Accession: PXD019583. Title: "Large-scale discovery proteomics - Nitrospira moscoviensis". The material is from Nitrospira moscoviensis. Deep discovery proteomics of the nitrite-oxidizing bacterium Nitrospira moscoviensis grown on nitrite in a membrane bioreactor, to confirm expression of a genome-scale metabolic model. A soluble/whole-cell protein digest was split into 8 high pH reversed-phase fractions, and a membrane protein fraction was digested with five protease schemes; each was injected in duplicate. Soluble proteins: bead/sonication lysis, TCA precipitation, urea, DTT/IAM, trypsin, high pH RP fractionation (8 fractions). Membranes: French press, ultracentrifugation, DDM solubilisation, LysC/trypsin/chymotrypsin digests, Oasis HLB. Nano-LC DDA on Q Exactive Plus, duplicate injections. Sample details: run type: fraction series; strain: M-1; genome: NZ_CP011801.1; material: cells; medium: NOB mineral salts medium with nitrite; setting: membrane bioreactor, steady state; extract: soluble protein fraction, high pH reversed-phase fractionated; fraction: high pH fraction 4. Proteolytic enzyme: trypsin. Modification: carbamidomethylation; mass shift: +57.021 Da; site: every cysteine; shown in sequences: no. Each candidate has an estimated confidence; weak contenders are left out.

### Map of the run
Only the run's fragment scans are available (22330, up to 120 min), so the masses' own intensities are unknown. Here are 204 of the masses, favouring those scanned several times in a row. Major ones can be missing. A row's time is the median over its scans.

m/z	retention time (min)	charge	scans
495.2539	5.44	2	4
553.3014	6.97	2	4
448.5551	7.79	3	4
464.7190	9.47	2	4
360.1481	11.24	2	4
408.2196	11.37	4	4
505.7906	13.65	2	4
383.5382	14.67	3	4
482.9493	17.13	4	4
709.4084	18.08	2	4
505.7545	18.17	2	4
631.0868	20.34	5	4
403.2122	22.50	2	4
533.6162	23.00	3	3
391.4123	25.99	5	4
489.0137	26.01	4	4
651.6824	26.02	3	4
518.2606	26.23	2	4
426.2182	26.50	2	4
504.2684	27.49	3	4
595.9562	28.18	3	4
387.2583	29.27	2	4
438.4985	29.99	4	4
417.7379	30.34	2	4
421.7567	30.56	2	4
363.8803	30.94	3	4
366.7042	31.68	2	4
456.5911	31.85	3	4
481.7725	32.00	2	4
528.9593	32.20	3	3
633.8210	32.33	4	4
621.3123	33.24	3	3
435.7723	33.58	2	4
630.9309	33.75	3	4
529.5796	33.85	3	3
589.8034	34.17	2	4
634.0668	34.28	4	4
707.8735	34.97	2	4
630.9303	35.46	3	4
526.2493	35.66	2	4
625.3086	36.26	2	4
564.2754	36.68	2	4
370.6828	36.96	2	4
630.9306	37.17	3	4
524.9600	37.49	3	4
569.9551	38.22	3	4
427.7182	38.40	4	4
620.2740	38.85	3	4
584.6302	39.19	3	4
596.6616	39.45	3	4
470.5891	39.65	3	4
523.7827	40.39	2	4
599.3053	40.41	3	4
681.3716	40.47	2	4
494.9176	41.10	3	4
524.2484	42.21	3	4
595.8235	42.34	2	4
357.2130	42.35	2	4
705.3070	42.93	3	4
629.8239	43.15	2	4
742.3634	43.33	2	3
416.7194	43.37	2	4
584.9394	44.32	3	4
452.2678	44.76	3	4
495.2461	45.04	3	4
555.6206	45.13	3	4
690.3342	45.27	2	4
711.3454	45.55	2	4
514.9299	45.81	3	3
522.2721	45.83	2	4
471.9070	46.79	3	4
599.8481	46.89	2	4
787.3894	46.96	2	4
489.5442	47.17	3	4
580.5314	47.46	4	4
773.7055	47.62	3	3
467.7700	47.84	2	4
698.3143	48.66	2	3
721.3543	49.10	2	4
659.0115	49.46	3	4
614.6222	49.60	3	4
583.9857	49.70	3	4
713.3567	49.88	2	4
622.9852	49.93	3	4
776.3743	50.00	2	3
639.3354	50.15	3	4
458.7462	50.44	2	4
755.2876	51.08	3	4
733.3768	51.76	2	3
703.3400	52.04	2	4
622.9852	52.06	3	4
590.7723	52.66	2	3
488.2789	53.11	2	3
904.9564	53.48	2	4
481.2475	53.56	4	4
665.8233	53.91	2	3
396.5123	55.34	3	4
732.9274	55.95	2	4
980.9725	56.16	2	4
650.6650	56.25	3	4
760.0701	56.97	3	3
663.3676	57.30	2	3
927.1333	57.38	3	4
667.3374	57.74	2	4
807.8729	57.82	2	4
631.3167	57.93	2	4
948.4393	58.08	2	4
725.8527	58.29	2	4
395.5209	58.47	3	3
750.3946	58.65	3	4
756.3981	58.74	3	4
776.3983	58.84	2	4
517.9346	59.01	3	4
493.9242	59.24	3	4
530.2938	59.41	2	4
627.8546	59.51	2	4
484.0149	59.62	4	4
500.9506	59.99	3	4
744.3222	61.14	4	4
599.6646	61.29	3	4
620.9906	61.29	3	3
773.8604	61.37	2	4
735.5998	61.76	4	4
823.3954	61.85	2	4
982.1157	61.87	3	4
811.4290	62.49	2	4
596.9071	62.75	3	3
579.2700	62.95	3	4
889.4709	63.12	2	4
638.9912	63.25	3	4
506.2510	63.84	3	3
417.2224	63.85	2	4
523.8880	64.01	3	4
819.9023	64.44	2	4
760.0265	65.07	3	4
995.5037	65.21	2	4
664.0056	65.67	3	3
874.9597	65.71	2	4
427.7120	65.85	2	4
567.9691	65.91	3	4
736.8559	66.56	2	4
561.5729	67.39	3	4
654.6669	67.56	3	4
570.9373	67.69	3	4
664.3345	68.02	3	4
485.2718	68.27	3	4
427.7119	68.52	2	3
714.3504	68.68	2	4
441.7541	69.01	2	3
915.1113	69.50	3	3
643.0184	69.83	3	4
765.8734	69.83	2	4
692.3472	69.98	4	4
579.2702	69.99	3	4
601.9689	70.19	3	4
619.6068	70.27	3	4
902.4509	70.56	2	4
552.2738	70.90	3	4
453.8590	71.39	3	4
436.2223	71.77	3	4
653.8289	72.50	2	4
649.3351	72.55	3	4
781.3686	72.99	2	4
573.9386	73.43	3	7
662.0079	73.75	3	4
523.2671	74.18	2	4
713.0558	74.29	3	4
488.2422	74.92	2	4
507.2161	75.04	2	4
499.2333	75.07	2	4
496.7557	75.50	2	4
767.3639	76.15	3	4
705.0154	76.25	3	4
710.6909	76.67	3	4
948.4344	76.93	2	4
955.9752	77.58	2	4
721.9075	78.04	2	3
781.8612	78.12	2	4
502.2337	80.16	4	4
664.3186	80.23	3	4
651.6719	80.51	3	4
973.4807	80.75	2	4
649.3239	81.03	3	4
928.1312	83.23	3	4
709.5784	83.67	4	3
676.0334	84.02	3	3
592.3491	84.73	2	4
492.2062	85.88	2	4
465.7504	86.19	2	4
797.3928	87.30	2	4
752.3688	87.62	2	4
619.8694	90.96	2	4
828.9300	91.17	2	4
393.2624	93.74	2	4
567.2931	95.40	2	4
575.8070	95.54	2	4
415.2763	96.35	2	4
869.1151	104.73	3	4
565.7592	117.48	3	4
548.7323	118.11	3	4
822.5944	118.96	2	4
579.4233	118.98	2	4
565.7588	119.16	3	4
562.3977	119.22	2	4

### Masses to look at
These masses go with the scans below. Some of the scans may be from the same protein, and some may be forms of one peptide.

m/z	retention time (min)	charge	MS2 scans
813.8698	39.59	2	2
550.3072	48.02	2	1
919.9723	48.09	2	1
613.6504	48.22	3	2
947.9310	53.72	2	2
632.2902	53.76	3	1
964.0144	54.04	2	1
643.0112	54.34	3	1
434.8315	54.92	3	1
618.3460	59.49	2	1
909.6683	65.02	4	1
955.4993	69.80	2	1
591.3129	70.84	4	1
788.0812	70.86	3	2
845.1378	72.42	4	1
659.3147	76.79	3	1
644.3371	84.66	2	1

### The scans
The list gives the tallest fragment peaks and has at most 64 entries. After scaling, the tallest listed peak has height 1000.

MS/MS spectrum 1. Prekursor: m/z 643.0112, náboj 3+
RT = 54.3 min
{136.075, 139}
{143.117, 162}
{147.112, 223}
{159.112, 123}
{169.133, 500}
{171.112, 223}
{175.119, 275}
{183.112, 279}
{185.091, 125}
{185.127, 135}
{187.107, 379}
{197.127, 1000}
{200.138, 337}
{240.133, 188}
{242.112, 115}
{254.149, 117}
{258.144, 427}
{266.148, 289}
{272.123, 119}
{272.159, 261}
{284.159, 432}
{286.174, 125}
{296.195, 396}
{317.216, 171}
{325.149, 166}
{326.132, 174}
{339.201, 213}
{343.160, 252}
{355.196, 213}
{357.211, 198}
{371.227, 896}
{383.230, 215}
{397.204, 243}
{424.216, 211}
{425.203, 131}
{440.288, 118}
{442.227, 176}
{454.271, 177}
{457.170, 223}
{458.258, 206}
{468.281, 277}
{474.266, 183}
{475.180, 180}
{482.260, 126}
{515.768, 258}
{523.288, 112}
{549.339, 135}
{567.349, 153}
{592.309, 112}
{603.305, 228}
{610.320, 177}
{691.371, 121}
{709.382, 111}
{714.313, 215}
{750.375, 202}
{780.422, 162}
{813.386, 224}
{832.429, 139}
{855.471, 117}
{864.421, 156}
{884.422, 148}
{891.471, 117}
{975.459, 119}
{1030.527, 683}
Fragment matches:
| m/z | ion |
|---|---|
| 147.112 | y1 |
| 317.216 | y3 |
| 159.112 | y3^2 |
| 832.429 | y8 |
| 1030.527 | y10 |
| 515.768 | y10^2 |
| 343.160 | b3 |
| 442.227 | b4 |
| 371.227 | y4-17 |
| 592.309 | y12-17^2 |
| 891.471 | y18-17^2 |
| 325.149 | b3-18 |
| 326.132 | b3-17 |
| 424.216 | b4-18 |
| 425.203 | b4-17 |
| 523.288 | b5-18 |
| 610.320 | b6-18 |
| 709.382 | b7-18 |
| 780.422 | b8-18 |
| 200.138 | a2 |
| 240.133 | internal SVA-18 |
| 258.144 | internal SVA |
| 286.174 | internal VVS |
| 357.211 | internal VSVA |
| 136.075 | Y immonium |
Top hit: QVDVVSVAVPTSGHYAVAK [0.90]
Source protein: Putative Oxidoreductase, Gfo/Idh/MocA family (NITMOv2_3534, A0A0K2GG66)

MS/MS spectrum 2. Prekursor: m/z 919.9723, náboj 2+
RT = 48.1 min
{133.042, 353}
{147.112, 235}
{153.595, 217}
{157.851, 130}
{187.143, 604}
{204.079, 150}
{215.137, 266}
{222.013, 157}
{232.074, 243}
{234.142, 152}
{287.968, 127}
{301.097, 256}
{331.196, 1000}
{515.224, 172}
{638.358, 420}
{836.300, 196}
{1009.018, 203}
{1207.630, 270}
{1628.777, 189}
Fragment matches:
| m/z | ion |
|---|---|
| 147.112 | y1 |
| 234.142 | y2 |
| 331.196 | y3 |
| 638.358 | y6 |
| 1207.630 | y11 |
| 215.137 | b2 |
| 515.224 | b5-18 |
| 187.143 | a2 |
| 204.079 | internal CA-28 |
| 232.074 | internal CA |
| 133.042 | C(cam) immonium |
Top hit: TLCASVNEQVVHGIPSK [0.90]
Source protein: Methionine aminopeptidase (map, A0A0K2G9K7)

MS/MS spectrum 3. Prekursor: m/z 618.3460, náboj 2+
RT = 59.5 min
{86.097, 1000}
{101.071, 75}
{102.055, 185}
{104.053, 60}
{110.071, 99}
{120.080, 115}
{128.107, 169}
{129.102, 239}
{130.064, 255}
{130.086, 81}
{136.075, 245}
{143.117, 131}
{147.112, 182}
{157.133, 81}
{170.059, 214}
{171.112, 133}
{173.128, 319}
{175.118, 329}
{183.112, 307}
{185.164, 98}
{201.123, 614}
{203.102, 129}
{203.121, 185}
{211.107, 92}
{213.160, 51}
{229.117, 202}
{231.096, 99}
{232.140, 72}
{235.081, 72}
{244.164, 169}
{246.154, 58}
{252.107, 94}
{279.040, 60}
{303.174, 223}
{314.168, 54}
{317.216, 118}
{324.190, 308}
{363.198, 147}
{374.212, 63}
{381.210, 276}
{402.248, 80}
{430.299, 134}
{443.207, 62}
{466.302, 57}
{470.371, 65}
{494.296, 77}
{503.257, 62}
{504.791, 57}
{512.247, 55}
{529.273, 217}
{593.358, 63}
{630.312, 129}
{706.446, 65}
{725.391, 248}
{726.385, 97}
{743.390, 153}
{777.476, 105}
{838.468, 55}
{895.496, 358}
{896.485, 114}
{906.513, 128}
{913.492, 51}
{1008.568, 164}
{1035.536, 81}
Fragment matches:
| m/z | ion |
|---|---|
| 147.112 | y1 |
| 317.216 | y3 |
| 430.299 | y4 |
| 593.358 | y5 |
| 706.446 | y6 |
| 777.476 | y7 |
| 906.513 | y8 |
| 201.123 | b2 |
| 129.102 | y1-18 |
| 130.086 | y1-17 |
| 183.112 | b2-18 |
| 173.128 | a2 |
| 314.168 | internal EAL |
| 86.097 | L/I immonium |
| 102.055 | E immonium |
| 136.075 | Y immonium |
Top hit: VTEEALYLGIK [0.99]
Source protein: Methionine aminopeptidase (map, A0A0K2G9K7)

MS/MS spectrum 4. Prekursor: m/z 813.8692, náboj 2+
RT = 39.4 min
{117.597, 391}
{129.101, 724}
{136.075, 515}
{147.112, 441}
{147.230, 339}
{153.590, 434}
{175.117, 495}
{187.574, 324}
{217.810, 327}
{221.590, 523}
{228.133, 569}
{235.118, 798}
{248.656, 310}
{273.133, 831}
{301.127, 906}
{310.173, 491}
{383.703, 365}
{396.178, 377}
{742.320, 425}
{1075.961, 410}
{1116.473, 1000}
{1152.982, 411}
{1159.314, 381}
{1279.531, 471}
Fragment matches:
| m/z | ion |
|---|---|
| 147.112 | y1 |
| 310.173 | y2 |
| 742.320 | y6 |
| 1116.473 | y9 |
| 1279.531 | y10 |
| 129.101 | y1-18 |
| 136.075 | Y immonium |
Top hit: LPHYTCLNCGTYK [0.90]
Source protein: Large ribosomal subunit protein bL32 (rpmF, A0A0K2G7Z2)

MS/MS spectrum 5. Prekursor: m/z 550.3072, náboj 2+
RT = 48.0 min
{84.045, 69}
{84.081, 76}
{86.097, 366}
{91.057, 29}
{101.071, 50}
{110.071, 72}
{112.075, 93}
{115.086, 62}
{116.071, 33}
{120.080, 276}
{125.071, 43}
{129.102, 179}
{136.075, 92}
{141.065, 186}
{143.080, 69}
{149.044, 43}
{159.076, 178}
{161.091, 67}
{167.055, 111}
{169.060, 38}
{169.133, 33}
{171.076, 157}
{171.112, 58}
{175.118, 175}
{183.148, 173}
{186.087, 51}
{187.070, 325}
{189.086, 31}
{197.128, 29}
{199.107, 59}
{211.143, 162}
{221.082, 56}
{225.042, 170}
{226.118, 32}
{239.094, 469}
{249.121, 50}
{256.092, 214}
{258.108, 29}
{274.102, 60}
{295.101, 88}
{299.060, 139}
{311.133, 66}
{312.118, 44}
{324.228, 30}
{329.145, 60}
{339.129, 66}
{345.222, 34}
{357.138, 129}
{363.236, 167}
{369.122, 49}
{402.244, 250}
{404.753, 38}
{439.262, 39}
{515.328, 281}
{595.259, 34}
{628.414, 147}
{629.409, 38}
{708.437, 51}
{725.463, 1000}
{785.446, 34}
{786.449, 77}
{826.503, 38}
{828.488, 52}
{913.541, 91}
Fragment matches:
| m/z | ion |
|---|---|
| 175.118 | y1 |
| 345.222 | y3 |
| 402.244 | y4 |
| 515.328 | y5 |
| 628.414 | y6 |
| 725.463 | y7 |
| 363.236 | y7^2 |
| 826.503 | y8 |
| 913.541 | y9 |
| 187.070 | b2 |
| 274.102 | b3 |
| 708.437 | y7-17 |
| 404.753 | y8-18^2 |
| 169.060 | b2-18 |
| 256.092 | b3-18 |
| 357.138 | b4-18 |
| 159.076 | a2 |
| 161.091 | internal ST-28 |
| 171.076 | internal ST-18 |
| 171.112 | internal LG |
| 183.148 | internal PL-28 |
| 189.086 | internal ST |
| 199.107 | internal TP |
| 211.143 | internal PL |
| 324.228 | internal PLL |
| 86.097 | L/I immonium |
Top hit: ADSTPLLGGIR [0.99]
Source protein: Putative 3-oxoadipate enol-lactonase (NITMOv2_4059, A0A0K2GHL3)

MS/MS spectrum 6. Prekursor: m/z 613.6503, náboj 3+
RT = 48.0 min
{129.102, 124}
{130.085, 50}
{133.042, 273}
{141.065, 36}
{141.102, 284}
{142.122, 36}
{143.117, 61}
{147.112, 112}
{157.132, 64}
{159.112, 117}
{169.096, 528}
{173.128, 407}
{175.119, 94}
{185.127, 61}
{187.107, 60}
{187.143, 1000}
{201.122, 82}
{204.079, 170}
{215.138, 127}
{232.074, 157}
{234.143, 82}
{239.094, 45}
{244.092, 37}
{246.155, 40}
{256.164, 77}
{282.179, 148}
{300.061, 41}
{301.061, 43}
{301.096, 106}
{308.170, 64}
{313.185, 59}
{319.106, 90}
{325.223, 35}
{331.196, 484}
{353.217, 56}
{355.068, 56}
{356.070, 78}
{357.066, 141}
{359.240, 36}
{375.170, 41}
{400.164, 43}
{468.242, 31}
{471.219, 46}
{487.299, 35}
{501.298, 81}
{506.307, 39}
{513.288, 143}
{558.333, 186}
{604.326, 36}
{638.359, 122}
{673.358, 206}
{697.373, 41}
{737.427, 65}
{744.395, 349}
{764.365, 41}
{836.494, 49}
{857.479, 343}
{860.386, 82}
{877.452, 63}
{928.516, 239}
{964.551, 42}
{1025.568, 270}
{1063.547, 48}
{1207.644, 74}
The same neutral mass as scan 2, at another charge and at about the same time. The peaks in common include scan 2's b2, y1, y2, y3, y6 and y11.
Fragment matches:
| m/z | ion |
|---|---|
| 147.112 | y1 |
| 234.143 | y2 |
| 331.196 | y3 |
| 501.298 | y5 |
| 638.359 | y6 |
| 737.427 | y7 |
| 836.494 | y8 |
| 964.551 | y9 |
| 1207.644 | y11 |
| 604.326 | y11^2 |
| 697.373 | y13^2 |
| 215.138 | b2 |
| 375.170 | b3 |
| 129.102 | y1-18 |
| 130.085 | y1-17 |
| 313.185 | y3-18 |
| 187.143 | a2 |
| 301.096 | internal CAS-18 |
| 308.170 | internal HGI |
| 319.106 | internal CAS |
| 471.219 | internal VNEQ |
| 133.042 | C(cam) immonium |
Top hit: TLCASVNEQVVHGIPSK [0.99]
Source protein: Methionine aminopeptidase (map, A0A0K2G9K7)

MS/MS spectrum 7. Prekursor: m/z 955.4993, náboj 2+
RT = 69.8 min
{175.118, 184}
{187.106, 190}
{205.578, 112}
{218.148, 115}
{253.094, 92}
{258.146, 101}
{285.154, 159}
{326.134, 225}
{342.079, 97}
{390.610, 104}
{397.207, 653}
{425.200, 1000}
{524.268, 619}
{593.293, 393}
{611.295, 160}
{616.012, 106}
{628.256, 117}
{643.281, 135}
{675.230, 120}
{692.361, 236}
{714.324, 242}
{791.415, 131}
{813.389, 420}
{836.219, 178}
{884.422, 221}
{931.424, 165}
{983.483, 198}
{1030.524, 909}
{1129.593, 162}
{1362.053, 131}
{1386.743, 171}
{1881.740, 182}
Compared with scan 1, the neutral mass is about 17.03 Da lighter. Recurring here: that scan's y10. Shifted by that mass: that scan's b3 to 326.134, b4 to 425.200.
Fragment matches:
| m/z | ion |
|---|---|
| 218.148 | y2 |
| 1030.524 | y10 |
| 1129.593 | y11 |
| 326.134 | b3 |
| 425.200 | b4 |
| 524.268 | b5 |
| 611.295 | b6 |
| 593.293 | b6-18 |
| 692.361 | b7-18 |
| 397.207 | a4 |
| 187.106 | internal VS |
| 643.281 | internal PTSGHY |
Top hit: (-17.03)-QVDVVSVAVPTSGHYAVAK [0.90]
Source protein: Putative Oxidoreductase, Gfo/Idh/MocA family (NITMOv2_3534, A0A0K2GG66)

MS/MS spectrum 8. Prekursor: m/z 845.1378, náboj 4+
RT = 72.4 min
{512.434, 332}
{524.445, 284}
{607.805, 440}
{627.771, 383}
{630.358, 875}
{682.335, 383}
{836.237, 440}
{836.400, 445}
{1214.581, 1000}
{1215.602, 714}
Fragment matches:
| m/z | ion |
|---|---|
| 630.358 | y6 |
| 1214.581 | y11 |
| 607.805 | y11^2 |
Top hit: EAEGTAGSSPNHPVDGWEPLMPETEQPSTLGR isolated at M+1 [0.60]
Source protein: 4-hydroxy-3-methylbut-2-en-1-yl diphosphate synthase (flavodoxin) (ispG, A0A0K2G879), if the peptide is right

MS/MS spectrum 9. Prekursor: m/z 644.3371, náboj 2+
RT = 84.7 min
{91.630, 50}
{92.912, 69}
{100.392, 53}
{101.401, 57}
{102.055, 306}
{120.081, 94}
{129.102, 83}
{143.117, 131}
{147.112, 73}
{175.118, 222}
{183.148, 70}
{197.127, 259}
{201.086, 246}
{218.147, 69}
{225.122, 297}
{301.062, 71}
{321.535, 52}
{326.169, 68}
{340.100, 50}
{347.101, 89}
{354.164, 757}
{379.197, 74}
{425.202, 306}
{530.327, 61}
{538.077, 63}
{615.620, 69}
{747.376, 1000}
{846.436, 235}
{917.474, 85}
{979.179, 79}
Fragment matches:
| m/z | ion |
|---|---|
| 175.118 | y1 |
| 530.327 | y4 |
| 747.376 | y6 |
| 846.436 | y7 |
| 917.474 | y8 |
| 225.122 | b2-17 |
| 354.164 | b3-17 |
| 425.202 | b4-17 |
| 201.086 | internal EA |
| 347.101 | internal GCE |
| 102.055 | E immonium |
Top hit: QLEAVGCELIR [0.99]
Source protein: 4-hydroxy-3-methylbut-2-en-1-yl diphosphate synthase (flavodoxin) (ispG, A0A0K2G879)

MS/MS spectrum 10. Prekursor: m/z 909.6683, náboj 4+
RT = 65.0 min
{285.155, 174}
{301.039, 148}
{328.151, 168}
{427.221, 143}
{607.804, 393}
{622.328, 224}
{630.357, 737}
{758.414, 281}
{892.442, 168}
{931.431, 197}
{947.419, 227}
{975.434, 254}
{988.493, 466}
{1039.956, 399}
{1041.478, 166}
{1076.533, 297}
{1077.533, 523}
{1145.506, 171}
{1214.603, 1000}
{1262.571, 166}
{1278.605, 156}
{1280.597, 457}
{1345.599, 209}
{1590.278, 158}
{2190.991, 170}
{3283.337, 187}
Fragment matches:
| m/z | ion |
|---|---|
| 630.357 | y6 |
| 758.414 | y7 |
| 1214.603 | y11 |
| 607.804 | y11^2 |
| 975.434 | b19^2 |
| 1039.956 | b20^2 |
| 328.151 | internal PET |
Top hit: EKEAEGTAGSSPNHPVDGWEPLMPETEQPSTLGR isolated at M+2 [0.60]
Source protein: 4-hydroxy-3-methylbut-2-en-1-yl diphosphate synthase (flavodoxin) (ispG, A0A0K2G879), if the peptide is right

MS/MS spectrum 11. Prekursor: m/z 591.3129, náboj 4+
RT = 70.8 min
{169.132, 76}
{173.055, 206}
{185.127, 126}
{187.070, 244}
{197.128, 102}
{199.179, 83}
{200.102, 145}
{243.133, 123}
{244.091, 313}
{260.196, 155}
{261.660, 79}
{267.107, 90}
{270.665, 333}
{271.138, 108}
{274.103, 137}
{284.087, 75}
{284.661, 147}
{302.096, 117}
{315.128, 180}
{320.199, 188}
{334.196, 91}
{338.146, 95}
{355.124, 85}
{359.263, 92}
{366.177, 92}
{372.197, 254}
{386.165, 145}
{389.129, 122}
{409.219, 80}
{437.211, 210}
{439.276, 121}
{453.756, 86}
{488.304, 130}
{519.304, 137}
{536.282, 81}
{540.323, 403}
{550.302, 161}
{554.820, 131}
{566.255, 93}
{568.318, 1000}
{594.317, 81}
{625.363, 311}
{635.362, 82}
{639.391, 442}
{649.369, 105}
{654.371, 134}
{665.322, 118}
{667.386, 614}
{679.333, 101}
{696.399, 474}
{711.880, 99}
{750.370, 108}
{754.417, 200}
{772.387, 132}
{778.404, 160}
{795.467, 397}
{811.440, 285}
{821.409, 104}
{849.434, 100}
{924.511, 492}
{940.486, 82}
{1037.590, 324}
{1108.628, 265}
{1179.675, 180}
Fragment matches:
| m/z | ion |
|---|---|
| 260.196 | y2 |
| 359.263 | y3 |
| 488.304 | y4 |
| 625.363 | y5 |
| 696.399 | y6 |
| 795.467 | y7 |
| 924.511 | y8 |
| 1037.590 | y9 |
| 519.304 | y9^2 |
| 1108.628 | y10 |
| 554.820 | y10^2 |
| 1179.675 | y11 |
| 654.371 | y13^2 |
| 711.880 | y14^2 |
| 372.197 | b4 |
| 568.318 | b6 |
| 284.661 | b6^2 |
| 667.386 | b7 |
| 334.196 | b7^2 |
| 754.417 | b8 |
| 811.440 | b9 |
| 940.486 | b10 |
| 453.756 | y8-18^2 |
| 550.302 | b6-18 |
| 649.369 | b7-18 |
| 540.323 | a6 |
| 639.391 | a7 |
| 169.132 | internal PV-28 |
| 173.055 | internal DG |
| 185.127 | internal AL |
| 187.070 | internal GE |
| 197.128 | internal PV |
| 200.102 | internal GAA |
| 243.133 | internal LE |
| 244.091 | internal DGA |
| 267.107 | internal HE |
| 271.138 | internal GAAA |
| 274.103 | internal SGE |
| 284.087 | internal GED-18 |
| 302.096 | internal GED |
| 315.128 | internal DGAA |
| 338.146 | internal AHE |
| 366.177 | internal HEV |
| 389.129 | internal SGED |
| 437.211 | internal EVAH |
Top hit: TGGRPVVSGEDGAAALEVAHEVLK [0.99]
Source protein: Putative Oxidoreductase, Gfo/Idh/MocA family (NITMOv2_3534, A0A0K2GG66)

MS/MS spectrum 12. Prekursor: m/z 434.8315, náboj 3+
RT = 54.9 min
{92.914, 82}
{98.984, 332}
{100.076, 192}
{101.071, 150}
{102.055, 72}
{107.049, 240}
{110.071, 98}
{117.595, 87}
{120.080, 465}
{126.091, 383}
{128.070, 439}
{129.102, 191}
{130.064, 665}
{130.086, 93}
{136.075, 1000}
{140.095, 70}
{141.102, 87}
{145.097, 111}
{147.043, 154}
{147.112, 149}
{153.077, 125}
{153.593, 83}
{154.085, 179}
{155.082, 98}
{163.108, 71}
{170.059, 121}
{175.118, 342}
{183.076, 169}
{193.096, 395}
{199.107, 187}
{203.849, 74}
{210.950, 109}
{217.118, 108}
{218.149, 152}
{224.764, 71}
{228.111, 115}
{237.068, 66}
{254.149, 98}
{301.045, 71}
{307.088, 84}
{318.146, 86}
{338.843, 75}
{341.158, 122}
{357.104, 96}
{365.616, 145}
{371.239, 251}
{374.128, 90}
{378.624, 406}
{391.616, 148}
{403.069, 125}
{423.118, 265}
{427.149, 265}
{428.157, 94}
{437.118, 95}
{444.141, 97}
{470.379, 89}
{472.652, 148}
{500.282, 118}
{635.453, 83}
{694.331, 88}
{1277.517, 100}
Fragment matches: -
Top hit: no peptide assigned

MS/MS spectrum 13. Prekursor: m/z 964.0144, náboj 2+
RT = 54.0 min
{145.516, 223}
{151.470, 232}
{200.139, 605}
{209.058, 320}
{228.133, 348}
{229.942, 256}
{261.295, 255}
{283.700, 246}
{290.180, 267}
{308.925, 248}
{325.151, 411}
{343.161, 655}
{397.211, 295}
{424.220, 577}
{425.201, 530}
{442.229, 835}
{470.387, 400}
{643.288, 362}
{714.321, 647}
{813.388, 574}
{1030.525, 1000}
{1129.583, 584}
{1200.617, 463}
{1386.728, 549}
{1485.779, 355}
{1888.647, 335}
The same neutral mass as scan 1, at another charge and at about the same time. Shared peaks include scan 1's b3, b4 and y10.
Fragment matches:
| m/z | ion |
|---|---|
| 1030.525 | y10 |
| 1129.583 | y11 |
| 1200.617 | y12 |
| 1386.728 | y14 |
| 1485.779 | y15 |
| 228.133 | b2 |
| 343.161 | b3 |
| 442.229 | b4 |
| 325.151 | b3-18 |
| 424.220 | b4-18 |
| 425.201 | b4-17 |
| 200.139 | a2 |
Top hit: QVDVVSVAVPTSGHYAVAK [0.90]
Source protein: Putative Oxidoreductase, Gfo/Idh/MocA family (NITMOv2_3534, A0A0K2GG66)

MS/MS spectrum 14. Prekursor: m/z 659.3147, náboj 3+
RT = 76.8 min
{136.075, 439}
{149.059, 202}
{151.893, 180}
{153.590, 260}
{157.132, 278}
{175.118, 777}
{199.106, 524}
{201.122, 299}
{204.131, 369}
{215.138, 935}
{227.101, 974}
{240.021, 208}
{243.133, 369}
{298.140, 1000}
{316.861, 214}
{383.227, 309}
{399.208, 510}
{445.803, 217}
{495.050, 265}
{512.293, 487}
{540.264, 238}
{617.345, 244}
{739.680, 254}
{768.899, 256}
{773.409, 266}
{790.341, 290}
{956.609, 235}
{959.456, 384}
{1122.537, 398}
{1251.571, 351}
Fragment matches: -
Top hit: no reliable match

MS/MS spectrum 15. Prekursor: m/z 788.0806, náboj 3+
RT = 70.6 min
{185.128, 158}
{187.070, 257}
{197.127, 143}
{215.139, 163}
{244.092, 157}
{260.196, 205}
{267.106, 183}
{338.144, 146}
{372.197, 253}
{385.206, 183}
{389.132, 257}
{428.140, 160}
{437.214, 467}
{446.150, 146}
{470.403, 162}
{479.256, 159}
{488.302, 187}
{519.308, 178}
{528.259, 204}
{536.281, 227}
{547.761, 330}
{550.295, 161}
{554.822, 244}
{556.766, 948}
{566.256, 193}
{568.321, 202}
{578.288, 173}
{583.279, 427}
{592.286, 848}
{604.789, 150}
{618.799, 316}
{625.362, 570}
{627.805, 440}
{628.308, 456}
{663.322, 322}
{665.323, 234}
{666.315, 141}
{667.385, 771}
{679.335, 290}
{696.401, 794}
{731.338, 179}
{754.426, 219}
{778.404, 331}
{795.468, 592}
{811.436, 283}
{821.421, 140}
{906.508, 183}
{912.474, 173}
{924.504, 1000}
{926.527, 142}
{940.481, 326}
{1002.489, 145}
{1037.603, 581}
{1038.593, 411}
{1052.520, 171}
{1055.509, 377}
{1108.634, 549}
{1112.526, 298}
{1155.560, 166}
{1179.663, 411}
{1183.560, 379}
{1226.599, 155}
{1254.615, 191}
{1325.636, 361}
The same neutral mass as scan 11, in a different charge state and at about the same time. Shared peaks include that scan's y6, y7, y8, y9, y9^2, y10, y10^2 and y11.
Fragment matches:
| m/z | ion |
|---|---|
| 260.196 | y2 |
| 488.302 | y4 |
| 625.362 | y5 |
| 696.401 | y6 |
| 795.468 | y7 |
| 924.504 | y8 |
| 1037.603 | y9 |
| 519.308 | y9^2 |
| 1108.634 | y10 |
| 554.822 | y10^2 |
| 1179.663 | y11 |
| 372.197 | b4 |
| 568.321 | b6 |
| 667.385 | b7 |
| 754.426 | b8 |
| 811.436 | b9 |
| 940.481 | b10 |
| 1055.509 | b11 |
| 528.259 | b11^2 |
| 1112.526 | b12 |
| 556.766 | b12^2 |
| 1183.560 | b13 |
| 592.286 | b13^2 |
| 1254.615 | b14 |
| 627.805 | b14^2 |
| 1325.636 | b15 |
| 663.322 | b15^2 |
| 1002.489 | b21^2 |
| 906.508 | y8-18 |
| 547.761 | b12-18^2 |
| 583.279 | b13-18^2 |
| 618.799 | b14-18^2 |
| 1226.599 | a14 |
| 185.128 | internal AL |
| 187.070 | internal GE |
| 197.127 | internal PV |
| 244.092 | internal DGA |
| 267.106 | internal HE |
| 338.144 | internal AHE |
| 385.206 | internal AALE |
| 389.132 | internal SGED |
| 437.214 | internal EVAH |
| 479.256 | internal HEVL |
| 628.308 | b14^2 isotope |
Top hit: TGGRPVVSGEDGAAALEVAHEVLK [0.99]
Source protein: Putative Oxidoreductase, Gfo/Idh/MocA family (NITMOv2_3534, A0A0K2GG66)

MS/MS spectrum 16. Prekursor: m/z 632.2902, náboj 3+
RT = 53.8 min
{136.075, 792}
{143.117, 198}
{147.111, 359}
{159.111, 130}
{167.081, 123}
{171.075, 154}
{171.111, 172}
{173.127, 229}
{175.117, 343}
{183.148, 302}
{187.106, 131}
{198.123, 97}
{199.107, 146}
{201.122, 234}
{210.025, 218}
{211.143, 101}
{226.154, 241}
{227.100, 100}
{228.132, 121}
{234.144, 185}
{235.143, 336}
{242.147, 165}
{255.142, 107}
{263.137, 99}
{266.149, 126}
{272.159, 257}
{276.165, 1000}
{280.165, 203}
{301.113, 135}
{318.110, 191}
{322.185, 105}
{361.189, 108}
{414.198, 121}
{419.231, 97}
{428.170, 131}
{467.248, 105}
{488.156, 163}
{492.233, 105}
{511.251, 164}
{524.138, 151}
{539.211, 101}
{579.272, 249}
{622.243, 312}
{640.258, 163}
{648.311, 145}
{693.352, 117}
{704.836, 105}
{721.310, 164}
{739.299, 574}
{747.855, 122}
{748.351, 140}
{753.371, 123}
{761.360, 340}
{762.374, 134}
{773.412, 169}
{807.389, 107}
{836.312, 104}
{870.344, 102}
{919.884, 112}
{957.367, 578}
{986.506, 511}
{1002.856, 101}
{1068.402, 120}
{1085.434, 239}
Fragment matches:
| m/z | ion |
|---|---|
| 175.117 | y1 |
| 276.165 | y2 |
| 492.233 | y4 |
| 579.272 | y5 |
| 739.299 | y6 |
| 870.344 | y7 |
| 957.367 | y8 |
| 1085.434 | y9 |
| 171.111 | b2 |
| 228.132 | b3 |
| 414.198 | b5 |
| 511.251 | b6 |
| 1068.402 | y9-17 |
| 693.352 | b8-18 |
| 143.117 | a2 |
| 301.113 | internal GGDA |
Top hit: IGGDAPISVQSMCSTDTR [0.99]
Source protein: 4-hydroxy-3-methylbut-2-en-1-yl diphosphate synthase (flavodoxin) (ispG, A0A0K2G879)

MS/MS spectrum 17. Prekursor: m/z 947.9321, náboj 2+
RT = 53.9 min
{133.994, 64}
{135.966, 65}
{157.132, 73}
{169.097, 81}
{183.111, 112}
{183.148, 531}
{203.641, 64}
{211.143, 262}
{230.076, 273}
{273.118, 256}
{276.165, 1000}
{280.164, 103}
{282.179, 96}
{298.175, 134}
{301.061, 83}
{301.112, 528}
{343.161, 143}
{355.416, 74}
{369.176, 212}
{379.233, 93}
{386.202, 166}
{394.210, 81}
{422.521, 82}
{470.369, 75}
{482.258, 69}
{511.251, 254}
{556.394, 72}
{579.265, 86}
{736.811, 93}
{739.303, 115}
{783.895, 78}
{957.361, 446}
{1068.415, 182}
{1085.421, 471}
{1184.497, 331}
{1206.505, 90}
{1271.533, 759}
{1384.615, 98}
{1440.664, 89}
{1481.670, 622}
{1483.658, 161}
The same neutral mass as scan 16, in a different charge state and at about the same time. Recurring here: that scan's b6, y2, y5, y6, y8 and y9.
Fragment matches:
| m/z | ion |
|---|---|
| 276.165 | y2 |
| 579.265 | y5 |
| 739.303 | y6 |
| 957.361 | y8 |
| 1085.421 | y9 |
| 1184.497 | y10 |
| 1271.533 | y11 |
| 1384.615 | y12 |
| 1481.670 | y13 |
| 343.161 | b4 |
| 511.251 | b6 |
| 1068.415 | y9-17 |
| 169.097 | internal AP |
| 183.148 | internal PI-28 |
| 211.143 | internal PI |
| 230.076 | internal GGD |
| 280.164 | internal PIS-18 |
| 282.179 | internal API |
| 298.175 | internal PIS |
| 301.112 | internal GGDA |
Top hit: IGGDAPISVQSMCSTDTR [0.99]
Source protein: 4-hydroxy-3-methylbut-2-en-1-yl diphosphate synthase (flavodoxin) (ispG, A0A0K2G879)

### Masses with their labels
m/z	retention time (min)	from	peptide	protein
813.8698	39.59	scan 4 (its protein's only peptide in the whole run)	LPHYTCLNCGTYK	rpmF (rests on one peptide)
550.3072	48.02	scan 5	ADSTPLLGGIR	Putative 3-oxoadipate enol-lactonase (A0A0K2GHL3)
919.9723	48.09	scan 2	TLCASVNEQVVHGIPSK	map
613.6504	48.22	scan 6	TLCASVNEQVVHGIPSK	map
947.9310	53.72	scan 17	IGGDAPISVQSMCSTDTR	ispG
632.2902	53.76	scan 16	IGGDAPISVQSMCSTDTR	ispG
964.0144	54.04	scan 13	QVDVVSVAVPTSGHYAVAK	Putative Oxidoreductase, Gfo/Idh/MocA family (A0A0K2GG66)
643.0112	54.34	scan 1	QVDVVSVAVPTSGHYAVAK	Putative Oxidoreductase, Gfo/Idh/MocA family (A0A0K2GG66)
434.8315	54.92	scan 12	unassigned	-
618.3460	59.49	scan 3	VTEEALYLGIK	map
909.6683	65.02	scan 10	EKEAEGTAGSSPNHPVDGWEPLMPETEQPSTLGR isolated at M+2 (uncertain)	ispG, if the peptide is right
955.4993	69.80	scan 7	(-17.03)-QVDVVSVAVPTSGHYAVAK	Putative Oxidoreductase, Gfo/Idh/MocA family (A0A0K2GG66)
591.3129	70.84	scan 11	TGGRPVVSGEDGAAALEVAHEVLK	Putative Oxidoreductase, Gfo/Idh/MocA family (A0A0K2GG66)
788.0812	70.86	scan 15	TGGRPVVSGEDGAAALEVAHEVLK	Putative Oxidoreductase, Gfo/Idh/MocA family (A0A0K2GG66)
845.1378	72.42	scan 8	EAEGTAGSSPNHPVDGWEPLMPETEQPSTLGR isolated at M+1 (uncertain)	ispG, if the peptide is right
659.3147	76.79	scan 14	unassigned	-
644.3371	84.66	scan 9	QLEAVGCELIR	ispG

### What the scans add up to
- Scans 1, 7, 11, 13 and 15: 2 peptides of Putative Oxidoreductase, Gfo/Idh/MocA family (NITMOv2_3534, A0A0K2GG66). These scans cover residues 62-80 and 282-305 of its 317 residues.
- Scans 2, 3 and 6: 2 peptides of Methionine aminopeptidase (map, A0A0K2G9K7). These scans cover residues 66-82 and 125-135 of its 254 residues.
- Scans 9, 16 and 17: 2 peptides of 4-hydroxy-3-methylbut-2-en-1-yl diphosphate synthase (flavodoxin) (ispG, A0A0K2G879). These scans cover residues 18-35 and 46-56 of its 394 residues. Scans 8 and 10 may belong here too.